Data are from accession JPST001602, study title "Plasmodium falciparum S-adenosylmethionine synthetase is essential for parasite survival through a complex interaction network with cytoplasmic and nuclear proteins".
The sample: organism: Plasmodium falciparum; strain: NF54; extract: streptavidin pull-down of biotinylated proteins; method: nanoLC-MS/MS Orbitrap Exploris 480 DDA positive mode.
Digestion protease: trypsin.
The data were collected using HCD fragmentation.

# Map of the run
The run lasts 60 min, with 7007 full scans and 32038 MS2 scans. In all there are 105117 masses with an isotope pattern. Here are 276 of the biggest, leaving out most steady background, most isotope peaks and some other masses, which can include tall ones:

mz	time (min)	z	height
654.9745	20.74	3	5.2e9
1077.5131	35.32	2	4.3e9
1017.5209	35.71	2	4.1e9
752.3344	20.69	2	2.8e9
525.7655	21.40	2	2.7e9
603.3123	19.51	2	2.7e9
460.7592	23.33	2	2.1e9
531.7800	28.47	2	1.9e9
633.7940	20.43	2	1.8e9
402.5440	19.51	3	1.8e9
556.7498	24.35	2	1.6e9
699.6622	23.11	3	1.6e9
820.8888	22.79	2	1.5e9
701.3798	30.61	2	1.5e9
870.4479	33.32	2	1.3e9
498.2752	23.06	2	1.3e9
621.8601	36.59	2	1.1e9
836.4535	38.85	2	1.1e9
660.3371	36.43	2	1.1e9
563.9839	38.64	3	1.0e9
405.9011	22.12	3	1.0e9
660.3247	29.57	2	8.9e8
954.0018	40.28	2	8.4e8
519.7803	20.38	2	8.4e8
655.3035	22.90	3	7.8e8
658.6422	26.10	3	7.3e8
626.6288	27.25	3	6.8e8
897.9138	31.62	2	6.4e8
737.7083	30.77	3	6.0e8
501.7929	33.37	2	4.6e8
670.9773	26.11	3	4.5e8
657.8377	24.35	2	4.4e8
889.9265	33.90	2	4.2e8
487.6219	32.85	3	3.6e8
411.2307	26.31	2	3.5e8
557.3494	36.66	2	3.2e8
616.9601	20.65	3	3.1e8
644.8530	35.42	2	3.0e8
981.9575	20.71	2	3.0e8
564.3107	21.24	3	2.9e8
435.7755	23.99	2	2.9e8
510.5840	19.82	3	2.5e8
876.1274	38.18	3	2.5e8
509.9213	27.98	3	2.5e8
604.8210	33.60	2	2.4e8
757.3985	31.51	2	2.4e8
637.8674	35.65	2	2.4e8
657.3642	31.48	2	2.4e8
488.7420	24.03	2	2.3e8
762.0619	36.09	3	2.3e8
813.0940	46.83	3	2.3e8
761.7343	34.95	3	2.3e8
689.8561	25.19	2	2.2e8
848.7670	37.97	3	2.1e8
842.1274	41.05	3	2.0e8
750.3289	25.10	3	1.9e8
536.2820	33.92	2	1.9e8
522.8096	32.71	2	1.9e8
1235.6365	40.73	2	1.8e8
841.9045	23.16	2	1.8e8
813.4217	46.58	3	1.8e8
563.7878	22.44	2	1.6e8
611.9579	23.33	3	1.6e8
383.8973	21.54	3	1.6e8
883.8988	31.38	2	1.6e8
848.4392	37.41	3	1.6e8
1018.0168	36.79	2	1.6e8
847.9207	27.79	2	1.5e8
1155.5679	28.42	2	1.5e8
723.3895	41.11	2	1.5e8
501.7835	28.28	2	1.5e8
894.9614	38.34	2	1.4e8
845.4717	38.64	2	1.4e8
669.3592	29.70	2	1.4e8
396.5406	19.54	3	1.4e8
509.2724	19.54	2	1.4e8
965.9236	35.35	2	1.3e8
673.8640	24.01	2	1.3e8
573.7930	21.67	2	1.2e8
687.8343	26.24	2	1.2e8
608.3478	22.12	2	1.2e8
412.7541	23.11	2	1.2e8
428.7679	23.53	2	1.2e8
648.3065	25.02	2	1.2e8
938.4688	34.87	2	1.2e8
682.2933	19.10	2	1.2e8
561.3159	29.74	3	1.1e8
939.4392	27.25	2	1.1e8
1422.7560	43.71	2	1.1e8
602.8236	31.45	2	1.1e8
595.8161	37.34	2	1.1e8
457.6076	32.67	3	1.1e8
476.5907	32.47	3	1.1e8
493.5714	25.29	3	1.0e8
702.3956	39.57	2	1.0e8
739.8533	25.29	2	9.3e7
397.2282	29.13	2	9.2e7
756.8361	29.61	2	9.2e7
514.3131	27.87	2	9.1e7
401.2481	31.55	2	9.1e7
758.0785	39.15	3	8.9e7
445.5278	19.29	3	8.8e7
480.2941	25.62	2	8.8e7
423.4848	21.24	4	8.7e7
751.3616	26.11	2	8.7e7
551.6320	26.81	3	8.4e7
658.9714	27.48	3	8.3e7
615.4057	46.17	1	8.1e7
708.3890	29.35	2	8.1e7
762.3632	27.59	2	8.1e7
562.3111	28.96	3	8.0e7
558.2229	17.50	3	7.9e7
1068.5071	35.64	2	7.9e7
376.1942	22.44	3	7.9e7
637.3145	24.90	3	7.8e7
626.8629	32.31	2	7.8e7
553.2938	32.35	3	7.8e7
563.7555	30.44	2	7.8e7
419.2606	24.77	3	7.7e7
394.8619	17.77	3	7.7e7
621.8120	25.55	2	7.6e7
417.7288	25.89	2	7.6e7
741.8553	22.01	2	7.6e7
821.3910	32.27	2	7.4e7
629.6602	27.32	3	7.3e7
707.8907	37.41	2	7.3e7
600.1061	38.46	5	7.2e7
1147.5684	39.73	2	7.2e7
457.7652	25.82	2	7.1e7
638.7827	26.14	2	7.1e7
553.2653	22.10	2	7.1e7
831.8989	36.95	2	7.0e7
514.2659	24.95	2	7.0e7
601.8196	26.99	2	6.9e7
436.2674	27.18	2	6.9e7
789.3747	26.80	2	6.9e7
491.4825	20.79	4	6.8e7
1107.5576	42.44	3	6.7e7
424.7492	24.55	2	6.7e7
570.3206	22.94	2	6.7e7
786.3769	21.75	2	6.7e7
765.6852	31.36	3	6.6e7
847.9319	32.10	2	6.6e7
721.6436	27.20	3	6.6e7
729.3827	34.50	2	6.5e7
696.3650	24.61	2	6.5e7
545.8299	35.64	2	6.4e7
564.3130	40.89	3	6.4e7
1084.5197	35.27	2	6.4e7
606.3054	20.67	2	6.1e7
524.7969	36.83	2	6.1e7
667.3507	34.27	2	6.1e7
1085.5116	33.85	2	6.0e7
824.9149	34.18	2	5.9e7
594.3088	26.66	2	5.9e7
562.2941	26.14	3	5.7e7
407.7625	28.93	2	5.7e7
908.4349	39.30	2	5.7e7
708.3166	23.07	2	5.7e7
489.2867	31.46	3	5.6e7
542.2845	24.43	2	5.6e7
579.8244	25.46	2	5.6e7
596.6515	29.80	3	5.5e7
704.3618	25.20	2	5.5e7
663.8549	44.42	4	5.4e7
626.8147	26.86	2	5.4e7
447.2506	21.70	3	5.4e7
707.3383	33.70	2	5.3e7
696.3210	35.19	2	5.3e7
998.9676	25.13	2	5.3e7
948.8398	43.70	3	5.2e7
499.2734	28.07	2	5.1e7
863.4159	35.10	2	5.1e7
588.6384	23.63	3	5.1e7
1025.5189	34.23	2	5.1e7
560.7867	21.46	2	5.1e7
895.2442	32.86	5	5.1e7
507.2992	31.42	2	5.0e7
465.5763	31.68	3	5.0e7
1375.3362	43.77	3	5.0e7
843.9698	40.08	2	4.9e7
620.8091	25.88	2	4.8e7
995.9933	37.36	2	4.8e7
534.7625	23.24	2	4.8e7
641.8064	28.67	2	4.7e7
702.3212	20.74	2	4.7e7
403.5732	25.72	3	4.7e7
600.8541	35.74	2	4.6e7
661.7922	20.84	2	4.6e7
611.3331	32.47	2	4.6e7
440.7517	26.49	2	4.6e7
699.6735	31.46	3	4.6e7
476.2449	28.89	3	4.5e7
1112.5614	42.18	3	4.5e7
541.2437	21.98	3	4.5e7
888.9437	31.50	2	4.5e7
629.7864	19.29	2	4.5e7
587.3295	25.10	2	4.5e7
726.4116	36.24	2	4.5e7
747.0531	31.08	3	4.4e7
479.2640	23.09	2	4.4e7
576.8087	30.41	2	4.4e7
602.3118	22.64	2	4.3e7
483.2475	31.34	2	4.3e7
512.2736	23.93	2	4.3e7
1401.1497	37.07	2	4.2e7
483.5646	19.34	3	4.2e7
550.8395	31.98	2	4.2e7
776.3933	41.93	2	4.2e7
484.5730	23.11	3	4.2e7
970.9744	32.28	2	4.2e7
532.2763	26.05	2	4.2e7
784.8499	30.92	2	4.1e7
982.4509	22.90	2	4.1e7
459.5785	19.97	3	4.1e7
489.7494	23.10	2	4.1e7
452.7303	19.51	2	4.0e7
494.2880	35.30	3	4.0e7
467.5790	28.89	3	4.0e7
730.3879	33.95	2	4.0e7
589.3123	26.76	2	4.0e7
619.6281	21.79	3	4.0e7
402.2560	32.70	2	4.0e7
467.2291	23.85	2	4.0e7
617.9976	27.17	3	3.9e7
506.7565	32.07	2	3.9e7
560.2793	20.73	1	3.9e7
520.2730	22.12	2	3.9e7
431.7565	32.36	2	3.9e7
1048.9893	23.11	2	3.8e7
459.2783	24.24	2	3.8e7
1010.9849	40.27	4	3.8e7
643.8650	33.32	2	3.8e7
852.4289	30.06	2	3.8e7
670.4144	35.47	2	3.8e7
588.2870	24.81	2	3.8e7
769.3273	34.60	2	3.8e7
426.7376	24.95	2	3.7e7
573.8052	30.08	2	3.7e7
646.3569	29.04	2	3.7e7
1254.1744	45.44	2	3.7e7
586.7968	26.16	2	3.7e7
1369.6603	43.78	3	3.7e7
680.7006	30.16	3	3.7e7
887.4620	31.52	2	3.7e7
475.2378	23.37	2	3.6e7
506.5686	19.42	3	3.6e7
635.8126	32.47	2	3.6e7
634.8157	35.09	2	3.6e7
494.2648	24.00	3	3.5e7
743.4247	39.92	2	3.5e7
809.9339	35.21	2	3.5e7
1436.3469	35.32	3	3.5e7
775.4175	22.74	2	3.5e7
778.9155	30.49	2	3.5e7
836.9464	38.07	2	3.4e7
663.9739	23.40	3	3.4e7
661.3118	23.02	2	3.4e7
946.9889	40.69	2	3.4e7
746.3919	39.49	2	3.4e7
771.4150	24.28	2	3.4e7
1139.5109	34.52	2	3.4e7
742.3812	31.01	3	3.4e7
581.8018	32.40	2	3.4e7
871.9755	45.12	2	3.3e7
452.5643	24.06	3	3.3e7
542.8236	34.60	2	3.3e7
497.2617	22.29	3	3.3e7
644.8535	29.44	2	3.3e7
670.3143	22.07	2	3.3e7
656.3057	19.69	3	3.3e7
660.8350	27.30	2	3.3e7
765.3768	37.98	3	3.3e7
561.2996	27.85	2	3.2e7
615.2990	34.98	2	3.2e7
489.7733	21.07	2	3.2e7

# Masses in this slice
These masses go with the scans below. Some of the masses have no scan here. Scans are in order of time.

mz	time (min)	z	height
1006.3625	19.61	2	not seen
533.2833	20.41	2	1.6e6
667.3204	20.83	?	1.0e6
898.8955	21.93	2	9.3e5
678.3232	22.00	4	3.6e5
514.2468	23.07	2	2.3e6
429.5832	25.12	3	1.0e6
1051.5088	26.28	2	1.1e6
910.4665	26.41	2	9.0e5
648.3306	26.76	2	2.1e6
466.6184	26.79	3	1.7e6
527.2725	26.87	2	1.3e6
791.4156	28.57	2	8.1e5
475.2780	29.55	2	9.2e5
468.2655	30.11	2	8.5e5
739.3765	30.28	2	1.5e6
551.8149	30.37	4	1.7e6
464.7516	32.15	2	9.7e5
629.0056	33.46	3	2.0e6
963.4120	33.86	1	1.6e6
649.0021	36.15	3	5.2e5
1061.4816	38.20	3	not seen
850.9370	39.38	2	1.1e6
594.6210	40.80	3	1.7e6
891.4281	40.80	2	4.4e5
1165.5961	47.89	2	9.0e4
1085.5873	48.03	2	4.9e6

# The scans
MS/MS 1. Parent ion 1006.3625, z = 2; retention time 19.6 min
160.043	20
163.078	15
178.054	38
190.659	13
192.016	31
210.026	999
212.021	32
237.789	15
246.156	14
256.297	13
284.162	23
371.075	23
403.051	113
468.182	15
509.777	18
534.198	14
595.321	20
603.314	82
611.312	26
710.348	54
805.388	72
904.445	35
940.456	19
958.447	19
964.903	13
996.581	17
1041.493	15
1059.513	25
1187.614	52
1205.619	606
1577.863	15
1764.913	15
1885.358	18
First choice: unidentified

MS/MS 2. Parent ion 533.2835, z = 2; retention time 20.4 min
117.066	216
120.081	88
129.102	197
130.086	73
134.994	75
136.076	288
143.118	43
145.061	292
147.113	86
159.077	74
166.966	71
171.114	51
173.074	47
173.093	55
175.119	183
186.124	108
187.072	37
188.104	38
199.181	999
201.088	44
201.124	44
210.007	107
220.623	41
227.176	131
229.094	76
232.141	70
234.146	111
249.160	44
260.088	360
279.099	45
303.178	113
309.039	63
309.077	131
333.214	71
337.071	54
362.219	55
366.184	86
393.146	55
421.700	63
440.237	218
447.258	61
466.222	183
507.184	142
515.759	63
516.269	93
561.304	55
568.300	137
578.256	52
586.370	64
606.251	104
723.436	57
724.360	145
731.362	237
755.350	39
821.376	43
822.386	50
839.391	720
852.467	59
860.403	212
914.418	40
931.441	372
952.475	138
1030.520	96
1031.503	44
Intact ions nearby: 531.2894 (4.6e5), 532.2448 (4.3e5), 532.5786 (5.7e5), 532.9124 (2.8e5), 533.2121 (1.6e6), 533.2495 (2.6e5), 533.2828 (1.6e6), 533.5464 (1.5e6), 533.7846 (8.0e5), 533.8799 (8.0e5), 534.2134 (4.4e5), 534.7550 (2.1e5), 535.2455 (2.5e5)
First choice: LIDYNNVSK - 99%
Interpreted peaks:
129.102  y1-H2O
130.086  y1-NH3
136.076  immonium Y
147.113  y1
199.181  a2
227.176  b2
234.146  y2
333.214  y3
447.258  y4
507.184  internal DYNN
561.304  y5
724.360  y6
821.376  y7-H2O
839.391  y7
952.475  y8

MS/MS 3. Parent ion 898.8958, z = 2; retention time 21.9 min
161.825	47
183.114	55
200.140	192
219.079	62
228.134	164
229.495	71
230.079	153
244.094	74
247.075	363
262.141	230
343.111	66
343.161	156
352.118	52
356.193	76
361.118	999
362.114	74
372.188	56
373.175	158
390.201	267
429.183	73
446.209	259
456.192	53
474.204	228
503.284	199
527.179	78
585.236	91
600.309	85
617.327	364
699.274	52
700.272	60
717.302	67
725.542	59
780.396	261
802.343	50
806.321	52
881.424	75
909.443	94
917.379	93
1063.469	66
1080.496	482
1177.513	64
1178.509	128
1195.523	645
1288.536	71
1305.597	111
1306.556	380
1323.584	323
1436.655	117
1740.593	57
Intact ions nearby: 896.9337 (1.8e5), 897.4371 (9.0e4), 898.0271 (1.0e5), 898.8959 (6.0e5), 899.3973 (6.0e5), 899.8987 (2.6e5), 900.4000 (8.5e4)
First choice: MDNLQDGNEYNLQDK - 99%
Interpreted peaks:
200.140  internal NL-CO
219.079  a2
228.134  internal NL
230.079  internal DN
244.094  internal QD
247.075  b2
262.141  y2
343.111  b3-H2O
343.161  internal DNL
356.193  internal NLQ
361.118  b3
372.188  y3-H2O
373.175  y3-NH3
390.201  y3
446.209  y7-H2O(2+)
456.192  b4-H2O
474.204  b4
503.284  y4
585.236  b5-NH3
617.327  y5
699.274  b6-H2O
780.396  y6
909.443  y7
1063.469  y9-NH3
1080.496  y9
1177.513  y10-H2O
1178.509  y10-NH3
1195.523  y10
1306.556  y11-NH3
1323.584  y11
1436.655  y12

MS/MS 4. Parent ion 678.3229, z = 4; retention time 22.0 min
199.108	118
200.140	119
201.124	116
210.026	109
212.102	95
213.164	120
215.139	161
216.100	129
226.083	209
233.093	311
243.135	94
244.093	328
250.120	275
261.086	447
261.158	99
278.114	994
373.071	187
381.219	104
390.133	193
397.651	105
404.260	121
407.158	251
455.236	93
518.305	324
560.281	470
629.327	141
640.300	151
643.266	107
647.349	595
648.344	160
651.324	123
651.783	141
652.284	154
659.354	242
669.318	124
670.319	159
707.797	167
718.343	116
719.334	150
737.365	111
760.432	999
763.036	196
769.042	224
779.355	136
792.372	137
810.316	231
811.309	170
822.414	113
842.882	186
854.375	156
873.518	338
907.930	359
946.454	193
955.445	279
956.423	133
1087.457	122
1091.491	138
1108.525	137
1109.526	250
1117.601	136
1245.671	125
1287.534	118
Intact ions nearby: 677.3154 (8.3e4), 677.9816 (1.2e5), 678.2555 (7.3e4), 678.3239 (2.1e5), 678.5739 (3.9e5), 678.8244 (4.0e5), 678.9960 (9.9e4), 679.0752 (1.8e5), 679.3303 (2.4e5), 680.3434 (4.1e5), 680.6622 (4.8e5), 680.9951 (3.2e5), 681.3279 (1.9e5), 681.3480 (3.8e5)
First choice: YNEPTYKPNNDEENEIIENTKR - 90%
Interpreted peaks:
250.120  a2
261.086  b2-NH3
278.114  b2
390.133  b3-NH3
404.260  y3
407.158  b3
518.305  y4
647.349  y5
760.432  y6
873.518  y7
907.930  y15(2+)

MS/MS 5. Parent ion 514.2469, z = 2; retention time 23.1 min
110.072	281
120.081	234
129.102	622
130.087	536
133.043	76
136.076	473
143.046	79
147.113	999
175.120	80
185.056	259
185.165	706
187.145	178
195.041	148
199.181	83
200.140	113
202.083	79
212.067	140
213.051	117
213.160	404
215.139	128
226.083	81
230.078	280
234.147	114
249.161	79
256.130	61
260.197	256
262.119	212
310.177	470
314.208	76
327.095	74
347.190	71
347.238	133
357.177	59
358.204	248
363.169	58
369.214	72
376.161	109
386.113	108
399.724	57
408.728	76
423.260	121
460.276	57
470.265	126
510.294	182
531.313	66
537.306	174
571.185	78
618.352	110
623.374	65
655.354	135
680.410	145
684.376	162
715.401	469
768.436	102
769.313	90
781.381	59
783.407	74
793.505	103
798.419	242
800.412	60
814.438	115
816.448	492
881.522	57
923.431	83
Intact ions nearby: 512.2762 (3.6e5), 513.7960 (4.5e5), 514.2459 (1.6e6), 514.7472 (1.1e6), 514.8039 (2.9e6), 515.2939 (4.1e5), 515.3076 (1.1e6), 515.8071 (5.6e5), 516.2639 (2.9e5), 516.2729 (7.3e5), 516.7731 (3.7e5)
First choice: DNNFNIYK - 99%
Interpreted peaks:
120.081  immonium F
129.102  y1-H2O
130.087  y1-NH3
136.076  immonium Y
147.113  y1
202.083  a2
212.067  b2-H2O
213.051  b2-NH3
230.078  b2
310.177  y2
327.095  b3-NH3
376.161  internal NNF
423.260  y3
537.306  y4
684.376  y5
781.381  y6-NH3
798.419  y6
Probable second peptide in the scan: VITPSAIAEK (2+, m/z 514.80): b2 213.160, b3 314.208, y4 460.276, y5 531.313, y7 715.401, y8 816.448

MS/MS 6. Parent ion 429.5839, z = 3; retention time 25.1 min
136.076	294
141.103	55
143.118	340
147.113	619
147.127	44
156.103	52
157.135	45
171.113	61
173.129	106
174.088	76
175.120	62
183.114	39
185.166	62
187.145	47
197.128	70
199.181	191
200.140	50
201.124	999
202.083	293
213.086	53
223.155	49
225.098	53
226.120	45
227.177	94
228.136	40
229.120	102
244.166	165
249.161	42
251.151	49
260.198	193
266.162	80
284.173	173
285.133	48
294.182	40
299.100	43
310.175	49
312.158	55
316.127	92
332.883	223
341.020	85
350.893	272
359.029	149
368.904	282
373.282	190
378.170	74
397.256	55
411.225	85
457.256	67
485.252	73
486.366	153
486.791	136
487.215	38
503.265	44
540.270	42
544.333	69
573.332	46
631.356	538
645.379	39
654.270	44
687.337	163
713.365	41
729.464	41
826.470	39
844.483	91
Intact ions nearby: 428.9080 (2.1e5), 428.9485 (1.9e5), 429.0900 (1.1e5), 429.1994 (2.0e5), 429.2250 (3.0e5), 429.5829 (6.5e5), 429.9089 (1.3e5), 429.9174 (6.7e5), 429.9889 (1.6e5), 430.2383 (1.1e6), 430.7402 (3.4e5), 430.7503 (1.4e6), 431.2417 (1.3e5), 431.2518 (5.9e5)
First choice: NSIKDDGALLIK - 99%
Interpreted peaks:
147.113  y1
174.088  a2
187.145  y3(2+)
202.083  b2
260.198  y2
373.282  y3
486.366  y4
486.791  y9(2+)
826.470  y8-H2O
844.483  y8

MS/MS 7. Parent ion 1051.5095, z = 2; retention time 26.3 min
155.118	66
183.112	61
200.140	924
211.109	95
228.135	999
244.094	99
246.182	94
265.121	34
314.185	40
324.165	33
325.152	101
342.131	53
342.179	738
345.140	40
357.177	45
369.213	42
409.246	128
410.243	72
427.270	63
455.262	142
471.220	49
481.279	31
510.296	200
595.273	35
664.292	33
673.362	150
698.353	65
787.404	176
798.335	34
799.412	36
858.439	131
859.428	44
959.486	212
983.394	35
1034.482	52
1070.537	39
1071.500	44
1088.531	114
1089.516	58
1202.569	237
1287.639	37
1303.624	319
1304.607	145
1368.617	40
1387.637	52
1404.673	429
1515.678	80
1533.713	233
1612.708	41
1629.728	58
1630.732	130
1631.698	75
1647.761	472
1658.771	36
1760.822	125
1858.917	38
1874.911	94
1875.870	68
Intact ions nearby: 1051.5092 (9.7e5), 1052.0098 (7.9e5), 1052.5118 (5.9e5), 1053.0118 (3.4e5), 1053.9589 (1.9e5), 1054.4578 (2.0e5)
First choice: NININETTNETANYTYVK - 99%
Interpreted peaks:
200.140  a2
211.109  b2-NH3
228.135  b2
244.094  internal NE
246.182  y2
265.121  internal YT
314.185  a3
324.165  b3-H2O
325.152  b3-NH3
342.179  b3
345.140  internal NET
357.177  internal INE
409.246  y3
427.270  a4
455.262  b4
471.220  internal NINE
510.296  y4
673.362  y5
698.353  b6
787.404  y6
858.439  y7
959.486  y8
1071.500  y9-NH3
1088.531  y9
1202.569  y10
1303.624  y11
1387.637  y12-NH3
1404.673  y12
1533.713  y13
1629.728  y14-H2O
1630.732  y14-NH3
1647.761  y14
1760.822  y15

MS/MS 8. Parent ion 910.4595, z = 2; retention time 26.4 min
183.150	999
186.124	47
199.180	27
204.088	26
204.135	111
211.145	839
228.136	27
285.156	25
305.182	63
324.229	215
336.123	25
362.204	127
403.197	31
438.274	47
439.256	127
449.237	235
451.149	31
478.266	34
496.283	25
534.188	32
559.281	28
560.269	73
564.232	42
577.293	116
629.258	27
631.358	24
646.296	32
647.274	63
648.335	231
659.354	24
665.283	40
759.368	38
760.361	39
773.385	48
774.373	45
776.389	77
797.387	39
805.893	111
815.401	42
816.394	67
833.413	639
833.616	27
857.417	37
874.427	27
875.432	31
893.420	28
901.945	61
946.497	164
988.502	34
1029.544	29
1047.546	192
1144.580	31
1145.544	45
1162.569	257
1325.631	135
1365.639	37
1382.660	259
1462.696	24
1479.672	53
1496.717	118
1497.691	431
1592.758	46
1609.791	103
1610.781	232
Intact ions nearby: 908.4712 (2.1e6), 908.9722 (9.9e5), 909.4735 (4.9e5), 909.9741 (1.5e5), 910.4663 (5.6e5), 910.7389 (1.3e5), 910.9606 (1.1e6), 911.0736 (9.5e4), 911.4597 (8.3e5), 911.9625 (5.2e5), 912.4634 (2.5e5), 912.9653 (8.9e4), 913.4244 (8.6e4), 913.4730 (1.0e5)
First choice: PILNGYDTIGQAQSGTGK - 90%
Interpreted peaks:
183.150  a2
186.124  y2-H2O
204.135  y2
211.145  b2
228.136  internal LN
285.156  internal LNG
305.182  y3
324.229  b3
362.204  y4
438.274  b4
449.237  y5
478.266  b5-NH3
559.281  y6-H2O
560.269  y6-NH3
577.293  y6
648.335  y7
759.368  y8-NH3
773.385  b7
776.389  y8
815.401  y9-H2O
816.394  y9-NH3
833.413  y9
874.427  b8
901.945  p-NH3(2+)
946.497  y10
1029.544  y11-H2O
1047.546  y11
1145.544  y12-NH3
1162.569  y12
1325.631  y13
1365.639  y14-NH3
1382.660  y14
1479.672  y15-NH3
1592.758  y16-NH3
1609.791  y16

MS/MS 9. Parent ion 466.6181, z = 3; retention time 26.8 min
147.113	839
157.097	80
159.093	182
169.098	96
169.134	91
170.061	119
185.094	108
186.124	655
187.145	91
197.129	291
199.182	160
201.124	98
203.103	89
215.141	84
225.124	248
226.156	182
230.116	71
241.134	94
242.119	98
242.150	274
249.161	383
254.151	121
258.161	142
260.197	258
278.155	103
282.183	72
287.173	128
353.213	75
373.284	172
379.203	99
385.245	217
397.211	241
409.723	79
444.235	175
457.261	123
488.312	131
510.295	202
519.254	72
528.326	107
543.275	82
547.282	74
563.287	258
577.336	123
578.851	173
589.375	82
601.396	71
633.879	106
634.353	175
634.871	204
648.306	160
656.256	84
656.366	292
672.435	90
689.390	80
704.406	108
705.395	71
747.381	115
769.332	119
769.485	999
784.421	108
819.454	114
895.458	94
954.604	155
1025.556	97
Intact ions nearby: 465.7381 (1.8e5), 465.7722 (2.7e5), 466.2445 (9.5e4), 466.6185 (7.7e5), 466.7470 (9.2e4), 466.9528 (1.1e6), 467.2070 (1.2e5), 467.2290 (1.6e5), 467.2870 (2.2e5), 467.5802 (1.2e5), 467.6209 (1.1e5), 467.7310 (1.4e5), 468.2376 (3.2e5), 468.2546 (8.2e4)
First choice: IQTTGKPAIDILK - 99%
Interpreted peaks:
147.113  y1
187.145  y3(2+)
225.124  b2-NH3
242.150  b2
260.197  y2
282.183  internal PAI
287.173  internal TGK
373.284  y3
385.245  y7(2+)
397.211  internal PAID
488.312  y4
510.295  internal PAIDI
528.326  y10(2+)
578.851  y11(2+)
601.396  y5
633.879  y12-H2O(2+)
672.435  y6
769.485  y7
954.604  y9
1025.556  b10

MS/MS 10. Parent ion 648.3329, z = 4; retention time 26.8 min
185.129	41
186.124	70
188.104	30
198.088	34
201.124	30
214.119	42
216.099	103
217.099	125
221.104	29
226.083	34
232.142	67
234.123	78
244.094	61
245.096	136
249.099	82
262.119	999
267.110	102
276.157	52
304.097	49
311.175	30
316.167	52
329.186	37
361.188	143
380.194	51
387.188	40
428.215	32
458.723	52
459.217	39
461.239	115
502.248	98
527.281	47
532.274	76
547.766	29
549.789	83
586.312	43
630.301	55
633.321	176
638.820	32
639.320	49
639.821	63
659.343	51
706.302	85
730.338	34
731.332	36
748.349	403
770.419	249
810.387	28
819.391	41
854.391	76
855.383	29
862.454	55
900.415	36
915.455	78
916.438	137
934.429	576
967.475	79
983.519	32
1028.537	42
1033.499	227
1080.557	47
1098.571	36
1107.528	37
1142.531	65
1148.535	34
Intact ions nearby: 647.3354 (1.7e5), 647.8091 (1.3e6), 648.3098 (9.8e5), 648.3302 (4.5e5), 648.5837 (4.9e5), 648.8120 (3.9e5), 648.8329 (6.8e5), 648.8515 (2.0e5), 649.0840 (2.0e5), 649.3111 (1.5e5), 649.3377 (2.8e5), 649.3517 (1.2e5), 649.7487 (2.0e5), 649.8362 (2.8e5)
First choice: NEDIKDEIHIIKPEPINTDNDK - 90%
Interpreted peaks:
216.099  a2
226.083  b2-H2O
244.094  b2
458.723  y8(2+)
547.766  b9(2+)
706.302  y6
819.391  y7
916.438  y8
1142.531  y10
Probable second peptide in the scan: FNVWDTAGQEK (2+, m/z 647.81): b2 262.119, y2 276.157, b3 361.188, y4 461.239, y5 532.274, y6 633.321, y7 748.349, y8 934.429, y9 1033.499

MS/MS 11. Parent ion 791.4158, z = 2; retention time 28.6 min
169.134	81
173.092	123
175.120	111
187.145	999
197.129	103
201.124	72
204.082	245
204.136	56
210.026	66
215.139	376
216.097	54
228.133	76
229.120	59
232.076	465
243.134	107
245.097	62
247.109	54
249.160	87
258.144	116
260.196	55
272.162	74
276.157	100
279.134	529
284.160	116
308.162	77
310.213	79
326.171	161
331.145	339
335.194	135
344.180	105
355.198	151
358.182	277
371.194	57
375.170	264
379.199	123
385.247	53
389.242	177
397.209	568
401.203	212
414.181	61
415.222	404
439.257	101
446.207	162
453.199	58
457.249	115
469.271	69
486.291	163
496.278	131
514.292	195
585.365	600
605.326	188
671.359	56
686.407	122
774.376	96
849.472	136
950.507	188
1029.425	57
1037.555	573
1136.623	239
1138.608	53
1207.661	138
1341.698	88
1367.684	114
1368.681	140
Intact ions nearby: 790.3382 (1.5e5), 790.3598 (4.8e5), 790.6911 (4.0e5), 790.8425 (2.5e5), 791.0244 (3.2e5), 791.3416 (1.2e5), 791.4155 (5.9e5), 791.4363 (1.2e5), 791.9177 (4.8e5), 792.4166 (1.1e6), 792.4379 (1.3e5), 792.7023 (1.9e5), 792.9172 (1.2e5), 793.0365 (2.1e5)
First choice: TIC[+57.0215]AVSTYTPVIEK - 99%
Interpreted peaks:
187.145  a2
197.129  b2-H2O
215.139  b2
258.144  y2-H2O
276.157  y2
310.213  internal PVI
331.145  internal C[+57.0215]AV
375.170  b3
389.242  y3
439.257  internal PVIE
446.207  b4
453.199  internal STYT
585.365  y5
686.407  y6
849.472  y7
950.507  y8
1037.555  y9
1136.623  y10
1207.661  y11
1367.684  y12
1368.681  y12+i

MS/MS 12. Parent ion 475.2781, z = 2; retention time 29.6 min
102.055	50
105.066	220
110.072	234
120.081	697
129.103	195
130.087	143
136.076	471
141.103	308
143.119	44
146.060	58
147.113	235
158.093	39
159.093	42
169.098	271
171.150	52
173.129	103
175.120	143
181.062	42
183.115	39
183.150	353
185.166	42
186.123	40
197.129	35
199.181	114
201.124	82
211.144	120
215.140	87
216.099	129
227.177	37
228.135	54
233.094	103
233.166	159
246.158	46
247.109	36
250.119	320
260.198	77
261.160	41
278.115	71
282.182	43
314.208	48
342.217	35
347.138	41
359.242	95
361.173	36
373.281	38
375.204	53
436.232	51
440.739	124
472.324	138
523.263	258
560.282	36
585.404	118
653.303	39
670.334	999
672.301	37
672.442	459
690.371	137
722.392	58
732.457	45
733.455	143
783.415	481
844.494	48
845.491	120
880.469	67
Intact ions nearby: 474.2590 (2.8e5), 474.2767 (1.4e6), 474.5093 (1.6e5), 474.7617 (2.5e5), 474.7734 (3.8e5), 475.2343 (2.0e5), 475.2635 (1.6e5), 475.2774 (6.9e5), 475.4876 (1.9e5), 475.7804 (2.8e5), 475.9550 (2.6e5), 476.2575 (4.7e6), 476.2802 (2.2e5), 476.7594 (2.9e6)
First choice: NYSLLLAR - 99%
Interpreted peaks:
136.076  immonium Y
158.093  y1-NH3
175.120  y1
246.158  y2
250.119  a2
278.115  b2
314.208  internal SLL
342.217  y3-NH3
347.138  b3-H2O
359.242  y3
472.324  y4
585.404  y5
672.442  y6
Probable second peptide in the scan: APIFSFNR (2+, m/z 476.26): b2 169.098, b3 282.182, y3 436.232, y4 523.263, y5 670.334, y6 783.415, y7 880.469

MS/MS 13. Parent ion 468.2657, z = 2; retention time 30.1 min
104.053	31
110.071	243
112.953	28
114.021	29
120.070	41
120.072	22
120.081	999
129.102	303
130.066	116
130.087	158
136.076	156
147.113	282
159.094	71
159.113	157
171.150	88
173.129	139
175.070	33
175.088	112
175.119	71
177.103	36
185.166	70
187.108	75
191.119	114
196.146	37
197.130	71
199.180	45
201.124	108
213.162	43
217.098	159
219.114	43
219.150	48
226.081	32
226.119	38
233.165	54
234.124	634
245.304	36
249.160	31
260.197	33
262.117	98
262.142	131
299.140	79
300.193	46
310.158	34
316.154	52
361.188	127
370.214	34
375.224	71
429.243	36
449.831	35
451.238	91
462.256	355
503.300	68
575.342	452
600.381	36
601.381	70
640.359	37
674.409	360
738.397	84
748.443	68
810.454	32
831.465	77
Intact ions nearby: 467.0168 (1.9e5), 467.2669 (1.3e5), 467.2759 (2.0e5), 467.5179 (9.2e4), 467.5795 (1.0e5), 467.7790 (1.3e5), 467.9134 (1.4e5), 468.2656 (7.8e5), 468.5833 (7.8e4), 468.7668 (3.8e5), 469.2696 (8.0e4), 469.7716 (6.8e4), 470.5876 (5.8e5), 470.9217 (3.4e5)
First choice: NFVISLDK - 99%
Interpreted peaks:
120.081  immonium F
129.102  y1-H2O
130.087  y1-NH3
147.113  y1
173.129  internal IS-CO
185.166  internal VI-CO
201.124  internal IS
213.162  internal VI
234.124  a2
262.117  b2
262.142  y2
300.193  internal VIS
316.154  internal SLD
361.188  b3
375.224  y3
462.256  y4
575.342  y5
674.409  y6

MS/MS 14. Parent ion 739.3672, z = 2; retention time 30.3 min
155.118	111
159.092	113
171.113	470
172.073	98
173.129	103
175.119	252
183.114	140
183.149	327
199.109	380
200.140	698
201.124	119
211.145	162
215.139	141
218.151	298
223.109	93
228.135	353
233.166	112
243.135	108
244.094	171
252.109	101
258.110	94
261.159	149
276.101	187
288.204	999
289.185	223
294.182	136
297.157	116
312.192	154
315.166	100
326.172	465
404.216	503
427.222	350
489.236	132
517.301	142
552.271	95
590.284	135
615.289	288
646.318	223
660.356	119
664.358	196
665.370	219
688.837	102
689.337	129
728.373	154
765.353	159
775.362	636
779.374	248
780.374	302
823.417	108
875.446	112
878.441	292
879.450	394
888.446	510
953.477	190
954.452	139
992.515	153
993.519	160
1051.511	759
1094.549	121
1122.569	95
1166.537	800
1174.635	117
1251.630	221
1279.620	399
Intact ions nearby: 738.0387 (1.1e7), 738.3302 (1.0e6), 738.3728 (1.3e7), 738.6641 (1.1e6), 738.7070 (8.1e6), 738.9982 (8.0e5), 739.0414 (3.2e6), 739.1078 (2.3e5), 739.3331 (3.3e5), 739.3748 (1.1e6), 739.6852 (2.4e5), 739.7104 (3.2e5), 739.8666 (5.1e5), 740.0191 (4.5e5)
First choice: TPLDYIENEDIR - 99%
Interpreted peaks:
171.113  a2
175.119  y1
183.149  internal PL-CO
199.109  b2
211.145  internal PL
215.139  internal IE-CO
243.135  internal IE
244.094  internal EN
288.204  y2
294.182  b3-H2O
312.192  b3
326.172  internal PLD
427.222  b4
489.236  internal PLDY
590.284  b5
646.318  y5
688.837  y11(2+)
689.337  y11(2+)+i
775.362  y6
888.446  y7
1051.511  y8
1166.537  y9
1279.620  y10

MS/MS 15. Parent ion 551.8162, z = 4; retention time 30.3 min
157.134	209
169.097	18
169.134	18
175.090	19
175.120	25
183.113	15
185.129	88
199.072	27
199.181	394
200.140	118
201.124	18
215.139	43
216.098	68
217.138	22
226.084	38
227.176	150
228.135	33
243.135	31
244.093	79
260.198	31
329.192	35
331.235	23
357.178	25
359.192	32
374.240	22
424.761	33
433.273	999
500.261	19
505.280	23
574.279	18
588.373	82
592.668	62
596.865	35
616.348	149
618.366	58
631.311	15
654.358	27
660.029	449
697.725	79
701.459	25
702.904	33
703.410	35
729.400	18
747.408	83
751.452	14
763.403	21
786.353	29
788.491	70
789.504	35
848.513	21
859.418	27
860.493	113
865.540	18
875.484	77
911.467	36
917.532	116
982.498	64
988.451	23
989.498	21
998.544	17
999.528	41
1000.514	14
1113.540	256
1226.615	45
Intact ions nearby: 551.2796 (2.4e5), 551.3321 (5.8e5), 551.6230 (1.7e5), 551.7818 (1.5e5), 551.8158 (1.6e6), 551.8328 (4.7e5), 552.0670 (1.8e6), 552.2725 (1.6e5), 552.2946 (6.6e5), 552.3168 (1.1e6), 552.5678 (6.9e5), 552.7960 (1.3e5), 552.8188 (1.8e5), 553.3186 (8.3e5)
First choice: IIMATNRPDVLDPALVRPGR - 99%
Interpreted peaks:
157.134  internal AL-CO
169.097  internal PA
175.120  y1
185.129  internal AL
199.181  a2
216.098  internal TN
227.176  b2
329.192  y3
424.761  y8-NH3(2+)
433.273  y8(2+)
592.668  y16(3+)
596.865  y11(2+)
616.348  y17(3+)
660.029  y18(3+)
697.725  y19(3+)
702.904  y13(2+)
703.410  y13(2+)+i
848.513  y8-NH3
865.540  y8

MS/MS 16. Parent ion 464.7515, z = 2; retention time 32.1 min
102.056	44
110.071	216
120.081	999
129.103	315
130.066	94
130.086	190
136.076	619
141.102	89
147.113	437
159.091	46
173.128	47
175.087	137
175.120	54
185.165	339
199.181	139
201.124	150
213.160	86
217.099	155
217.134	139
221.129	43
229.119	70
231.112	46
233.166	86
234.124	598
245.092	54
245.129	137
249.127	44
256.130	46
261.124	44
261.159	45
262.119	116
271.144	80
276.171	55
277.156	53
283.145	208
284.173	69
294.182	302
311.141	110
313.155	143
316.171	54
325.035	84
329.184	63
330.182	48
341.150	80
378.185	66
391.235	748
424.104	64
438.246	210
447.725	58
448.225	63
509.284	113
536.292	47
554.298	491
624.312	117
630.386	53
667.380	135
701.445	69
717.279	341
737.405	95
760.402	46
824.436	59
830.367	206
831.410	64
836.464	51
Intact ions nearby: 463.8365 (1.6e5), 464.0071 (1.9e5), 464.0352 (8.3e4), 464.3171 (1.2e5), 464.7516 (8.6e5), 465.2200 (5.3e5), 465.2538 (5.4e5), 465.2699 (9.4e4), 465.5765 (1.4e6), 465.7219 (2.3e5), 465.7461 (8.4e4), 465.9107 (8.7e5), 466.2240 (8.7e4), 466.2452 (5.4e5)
First choice: NFIYPFK - 99%
Interpreted peaks:
120.081  immonium F
129.103  y1-H2O
130.086  y1-NH3
136.076  immonium Y
147.113  y1
217.134  internal PF-CO
233.166  internal FI-CO
234.124  a2
245.092  b2-NH3
245.129  internal PF
261.124  internal YP
261.159  internal FI
262.119  b2
276.171  y2-H2O
277.156  y2-NH3
294.182  y2
391.235  y3
536.292  y4-H2O
554.298  y4
667.380  y5
Probable second peptide in the scan: YFFTVIDAPGHK (3+, m/z 465.58): y2 284.173, b2 311.141, y4 438.246, y5 509.284, y6 624.312, y8 836.464

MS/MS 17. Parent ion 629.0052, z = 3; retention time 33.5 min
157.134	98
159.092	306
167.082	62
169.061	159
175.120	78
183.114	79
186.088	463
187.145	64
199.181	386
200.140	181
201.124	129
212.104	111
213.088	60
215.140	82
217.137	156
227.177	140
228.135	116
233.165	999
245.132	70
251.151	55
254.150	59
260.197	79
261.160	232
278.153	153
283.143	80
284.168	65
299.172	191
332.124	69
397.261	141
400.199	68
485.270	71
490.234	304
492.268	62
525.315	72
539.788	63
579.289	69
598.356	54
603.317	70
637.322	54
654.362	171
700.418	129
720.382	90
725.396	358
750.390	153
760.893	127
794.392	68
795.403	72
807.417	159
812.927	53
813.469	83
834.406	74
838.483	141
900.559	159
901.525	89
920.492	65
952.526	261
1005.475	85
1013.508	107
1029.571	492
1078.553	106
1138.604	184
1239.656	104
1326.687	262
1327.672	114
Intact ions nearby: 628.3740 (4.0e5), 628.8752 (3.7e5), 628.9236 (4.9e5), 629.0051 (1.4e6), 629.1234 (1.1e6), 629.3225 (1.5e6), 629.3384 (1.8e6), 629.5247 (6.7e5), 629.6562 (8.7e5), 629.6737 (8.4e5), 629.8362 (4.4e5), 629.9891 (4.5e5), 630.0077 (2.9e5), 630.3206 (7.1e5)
First choice: FIGQISTWNLAEQHLK - 99%
Interpreted peaks:
159.092  immonium W
233.165  a2
260.197  y2
261.160  b2
299.172  internal IGQ
397.261  y3
525.315  y4
654.362  y5
720.382  y12(2+)
725.396  y6
812.927  y14(2+)
838.483  y7
952.526  y8
1138.604  y9
1239.656  y10
1326.687  y11
Probable second peptide in the scan: KVADALTNAVAHVDDM[+15.9949]PNALSALSDLHAHK (5+, m/z 628.92): b5 485.270, y4 492.268, b6 598.356, y7 807.417, y8 920.492

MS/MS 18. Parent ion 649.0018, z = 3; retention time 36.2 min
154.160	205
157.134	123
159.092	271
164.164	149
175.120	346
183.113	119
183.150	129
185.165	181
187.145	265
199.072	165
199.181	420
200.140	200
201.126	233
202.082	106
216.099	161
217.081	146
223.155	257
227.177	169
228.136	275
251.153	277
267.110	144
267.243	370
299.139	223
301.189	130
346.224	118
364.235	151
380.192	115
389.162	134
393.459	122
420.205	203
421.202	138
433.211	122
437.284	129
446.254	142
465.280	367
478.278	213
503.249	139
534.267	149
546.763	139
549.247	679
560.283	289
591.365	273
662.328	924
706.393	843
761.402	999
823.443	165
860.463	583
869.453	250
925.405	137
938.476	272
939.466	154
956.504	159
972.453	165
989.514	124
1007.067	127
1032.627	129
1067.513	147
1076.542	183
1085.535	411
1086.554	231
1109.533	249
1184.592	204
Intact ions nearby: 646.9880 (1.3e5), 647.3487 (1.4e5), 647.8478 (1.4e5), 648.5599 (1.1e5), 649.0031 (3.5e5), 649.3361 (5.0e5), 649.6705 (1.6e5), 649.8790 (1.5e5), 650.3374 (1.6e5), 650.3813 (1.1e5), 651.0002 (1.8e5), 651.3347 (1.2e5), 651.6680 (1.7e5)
First choice: HIINIDYSEVVLENMR - 99%
Interpreted peaks:
175.120  y1
199.072  internal SE-H2O
199.181  internal II-CO
200.140  internal IN-CO
217.081  internal SE
223.155  a2
227.177  internal II
228.136  internal IN
251.153  b2
346.224  b3-H2O
364.235  b3
420.205  y3
478.278  b4
534.267  b9-H2O(2+)
549.247  y4
591.365  b5
662.328  y5
706.393  b6
761.402  y6
860.463  y7
869.453  b7
938.476  b8-H2O
939.466  b8-NH3
989.514  y8
1067.513  b9-H2O
1076.542  y9
1085.535  b9
1184.592  b10

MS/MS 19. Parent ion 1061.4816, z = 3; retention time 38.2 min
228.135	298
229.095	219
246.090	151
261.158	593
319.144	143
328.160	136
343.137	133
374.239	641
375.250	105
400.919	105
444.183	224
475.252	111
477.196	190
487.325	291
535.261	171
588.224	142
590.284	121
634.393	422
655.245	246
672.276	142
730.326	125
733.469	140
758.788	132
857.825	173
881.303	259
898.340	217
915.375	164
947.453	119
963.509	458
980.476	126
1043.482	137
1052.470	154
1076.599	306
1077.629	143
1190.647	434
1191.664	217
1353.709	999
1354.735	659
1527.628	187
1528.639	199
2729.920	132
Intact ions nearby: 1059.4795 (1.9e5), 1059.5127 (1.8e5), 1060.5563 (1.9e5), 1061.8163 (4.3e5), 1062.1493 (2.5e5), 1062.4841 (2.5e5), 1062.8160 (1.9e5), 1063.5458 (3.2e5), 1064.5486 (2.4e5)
First choice: NTNNNNNENNNNMNNVYNLDDVFILNK - 90%
Interpreted peaks:
228.135  internal NL
229.095  internal NN
246.090  internal NM
261.158  y2
328.160  internal NNV
343.137  internal NNN
374.239  y3
444.183  b4
477.196  internal DDVF
487.325  y4
634.393  y5
655.245  b6-NH3
672.276  b6
733.469  y6
898.340  b8-NH3
963.509  y8
1076.599  y9
1190.647  y10
1353.709  y11

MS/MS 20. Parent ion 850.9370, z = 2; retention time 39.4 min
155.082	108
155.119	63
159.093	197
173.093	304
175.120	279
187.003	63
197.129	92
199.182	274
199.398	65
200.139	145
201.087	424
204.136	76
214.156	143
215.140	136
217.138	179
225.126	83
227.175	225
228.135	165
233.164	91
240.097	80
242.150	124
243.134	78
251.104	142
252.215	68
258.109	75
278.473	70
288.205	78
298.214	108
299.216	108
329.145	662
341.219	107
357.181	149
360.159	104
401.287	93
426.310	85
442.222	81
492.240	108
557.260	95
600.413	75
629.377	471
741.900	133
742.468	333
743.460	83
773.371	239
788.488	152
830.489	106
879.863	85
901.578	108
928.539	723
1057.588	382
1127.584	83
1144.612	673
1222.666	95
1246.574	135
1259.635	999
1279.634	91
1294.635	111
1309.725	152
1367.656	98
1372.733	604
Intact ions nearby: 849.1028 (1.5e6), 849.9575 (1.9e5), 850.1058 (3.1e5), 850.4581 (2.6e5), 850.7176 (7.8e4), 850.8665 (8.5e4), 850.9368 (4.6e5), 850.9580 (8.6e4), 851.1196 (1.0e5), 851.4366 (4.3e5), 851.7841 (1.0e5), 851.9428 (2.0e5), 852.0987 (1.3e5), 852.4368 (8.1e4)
First choice: AEQLDSEWINNILR - 99%
Interpreted peaks:
159.093  immonium W
173.093  a2
175.120  y1
199.182  internal IL-CO
200.139  internal IN-CO
201.087  b2
214.156  internal QL-CO
227.175  internal IL
228.135  internal IN
240.097  internal EQ-H2O
242.150  internal QL
258.109  internal EQ
288.205  y2
329.145  b3
341.219  internal NIL
357.181  internal QLD
401.287  y3
442.222  b4
557.260  b5
629.377  y5
741.900  y12-H2O(2+)
742.468  y6
928.539  y7
1057.588  y8
1127.584  y9-NH3
1144.612  y9
1259.635  y10
1372.733  y11

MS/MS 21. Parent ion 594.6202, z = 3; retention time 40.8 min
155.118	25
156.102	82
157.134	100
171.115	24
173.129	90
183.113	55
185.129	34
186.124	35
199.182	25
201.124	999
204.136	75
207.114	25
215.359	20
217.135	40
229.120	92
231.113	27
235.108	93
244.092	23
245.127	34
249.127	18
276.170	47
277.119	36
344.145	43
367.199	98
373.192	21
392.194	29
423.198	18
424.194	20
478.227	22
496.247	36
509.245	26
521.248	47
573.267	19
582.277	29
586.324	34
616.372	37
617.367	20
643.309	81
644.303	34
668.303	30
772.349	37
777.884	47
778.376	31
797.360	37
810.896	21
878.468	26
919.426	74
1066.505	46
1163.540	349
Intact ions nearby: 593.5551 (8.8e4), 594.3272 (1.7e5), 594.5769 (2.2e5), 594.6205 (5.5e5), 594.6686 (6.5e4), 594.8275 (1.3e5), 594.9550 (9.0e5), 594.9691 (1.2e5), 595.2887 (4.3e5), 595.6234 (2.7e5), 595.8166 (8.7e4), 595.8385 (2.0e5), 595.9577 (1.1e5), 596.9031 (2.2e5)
First choice: DIDFKPFFEFEYGK - 99%
Interpreted peaks:
186.124  y2-H2O
201.124  a2
204.136  y2
229.120  b2
249.127  internal FE-CO
276.170  internal FK
277.119  internal FE
344.145  b3
367.199  y3
478.227  y4-H2O
496.247  y4
573.267  y9-H2O(2+)
582.277  y9(2+)
643.309  y5
772.349  y6
797.360  internal PFFEFE
919.426  y7
1066.505  y8
1163.540  y9

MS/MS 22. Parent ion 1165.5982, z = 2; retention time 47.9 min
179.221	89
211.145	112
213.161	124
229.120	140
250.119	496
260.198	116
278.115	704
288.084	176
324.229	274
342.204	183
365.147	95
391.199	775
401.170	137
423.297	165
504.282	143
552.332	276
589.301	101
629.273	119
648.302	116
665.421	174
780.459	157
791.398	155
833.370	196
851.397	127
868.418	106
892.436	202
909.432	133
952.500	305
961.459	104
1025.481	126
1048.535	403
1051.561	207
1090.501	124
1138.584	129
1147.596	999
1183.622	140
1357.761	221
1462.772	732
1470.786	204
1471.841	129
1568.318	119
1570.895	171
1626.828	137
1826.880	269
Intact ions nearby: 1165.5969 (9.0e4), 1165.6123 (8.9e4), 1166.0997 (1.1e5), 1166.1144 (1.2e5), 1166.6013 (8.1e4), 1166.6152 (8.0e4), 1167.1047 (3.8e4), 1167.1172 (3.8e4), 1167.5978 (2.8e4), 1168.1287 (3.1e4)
First choice: NYIISNYPNLLNYMDEIIK - 90%
Interpreted peaks:
250.119  a2
260.198  y2
278.115  b2
365.147  internal SNY
391.199  b3
504.282  b4
851.397  b7-NH3
868.418  b7
1138.584  y9
1462.772  y12
1826.880  y15

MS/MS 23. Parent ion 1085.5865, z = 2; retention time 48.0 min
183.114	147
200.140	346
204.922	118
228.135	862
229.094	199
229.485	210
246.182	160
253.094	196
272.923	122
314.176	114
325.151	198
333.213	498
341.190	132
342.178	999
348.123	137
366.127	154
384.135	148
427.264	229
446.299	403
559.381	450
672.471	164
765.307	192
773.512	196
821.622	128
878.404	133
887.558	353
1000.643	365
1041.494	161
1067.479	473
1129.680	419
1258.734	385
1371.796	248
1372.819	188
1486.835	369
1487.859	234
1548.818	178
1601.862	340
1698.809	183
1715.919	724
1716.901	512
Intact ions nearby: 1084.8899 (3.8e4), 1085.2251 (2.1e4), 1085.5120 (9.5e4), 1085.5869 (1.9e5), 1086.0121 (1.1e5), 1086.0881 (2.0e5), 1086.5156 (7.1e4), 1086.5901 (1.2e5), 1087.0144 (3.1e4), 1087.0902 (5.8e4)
First choice: INNLNDDLEELNTLLLSVK - 99%
Interpreted peaks:
200.140  a2
228.135  b2
229.094  internal NN
246.182  y2
314.176  a3
325.151  b3-NH3
333.213  y3
342.178  b3
446.299  y4
559.381  y5
672.471  y6
773.512  y7
887.558  y8
1000.643  y9
1041.494  b9
1129.680  y10
1258.734  y11
1371.796  y12
1486.835  y13
1601.862  y14
1715.919  y15

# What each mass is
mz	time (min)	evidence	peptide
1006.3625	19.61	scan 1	unknown
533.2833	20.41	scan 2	LIDYNNVSK
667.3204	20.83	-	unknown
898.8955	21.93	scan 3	MDNLQDGNEYNLQDK
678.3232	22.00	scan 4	YNEPTYKPNNDEENEIIENTKR
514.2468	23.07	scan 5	DNNFNIYK
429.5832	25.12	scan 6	NSIKDDGALLIK
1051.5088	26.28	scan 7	NININETTNETANYTYVK
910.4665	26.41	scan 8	PILNGYDTIGQAQSGTGK
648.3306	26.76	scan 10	NEDIKDEIHIIKPEPINTDNDK
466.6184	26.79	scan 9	IQTTGKPAIDILK
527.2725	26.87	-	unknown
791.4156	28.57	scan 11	TIC[+57.0215]AVSTYTPVIEK
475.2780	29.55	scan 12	NYSLLLAR
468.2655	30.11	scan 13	NFVISLDK
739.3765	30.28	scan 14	TPLDYIENEDIR
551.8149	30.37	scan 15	IIMATNRPDVLDPALVRPGR
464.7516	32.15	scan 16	NFIYPFK
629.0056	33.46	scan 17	FIGQISTWNLAEQHLK
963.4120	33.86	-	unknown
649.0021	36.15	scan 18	HIINIDYSEVVLENMR
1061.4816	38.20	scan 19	NTNNNNNENNNNMNNVYNLDDVFILNK
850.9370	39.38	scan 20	AEQLDSEWINNILR
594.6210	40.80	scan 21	DIDFKPFFEFEYGK
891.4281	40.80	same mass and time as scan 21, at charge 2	DIDFKPFFEFEYGK
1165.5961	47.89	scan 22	NYIISNYPNLLNYMDEIIK
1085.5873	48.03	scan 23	INNLNDDLEELNTLLLSVK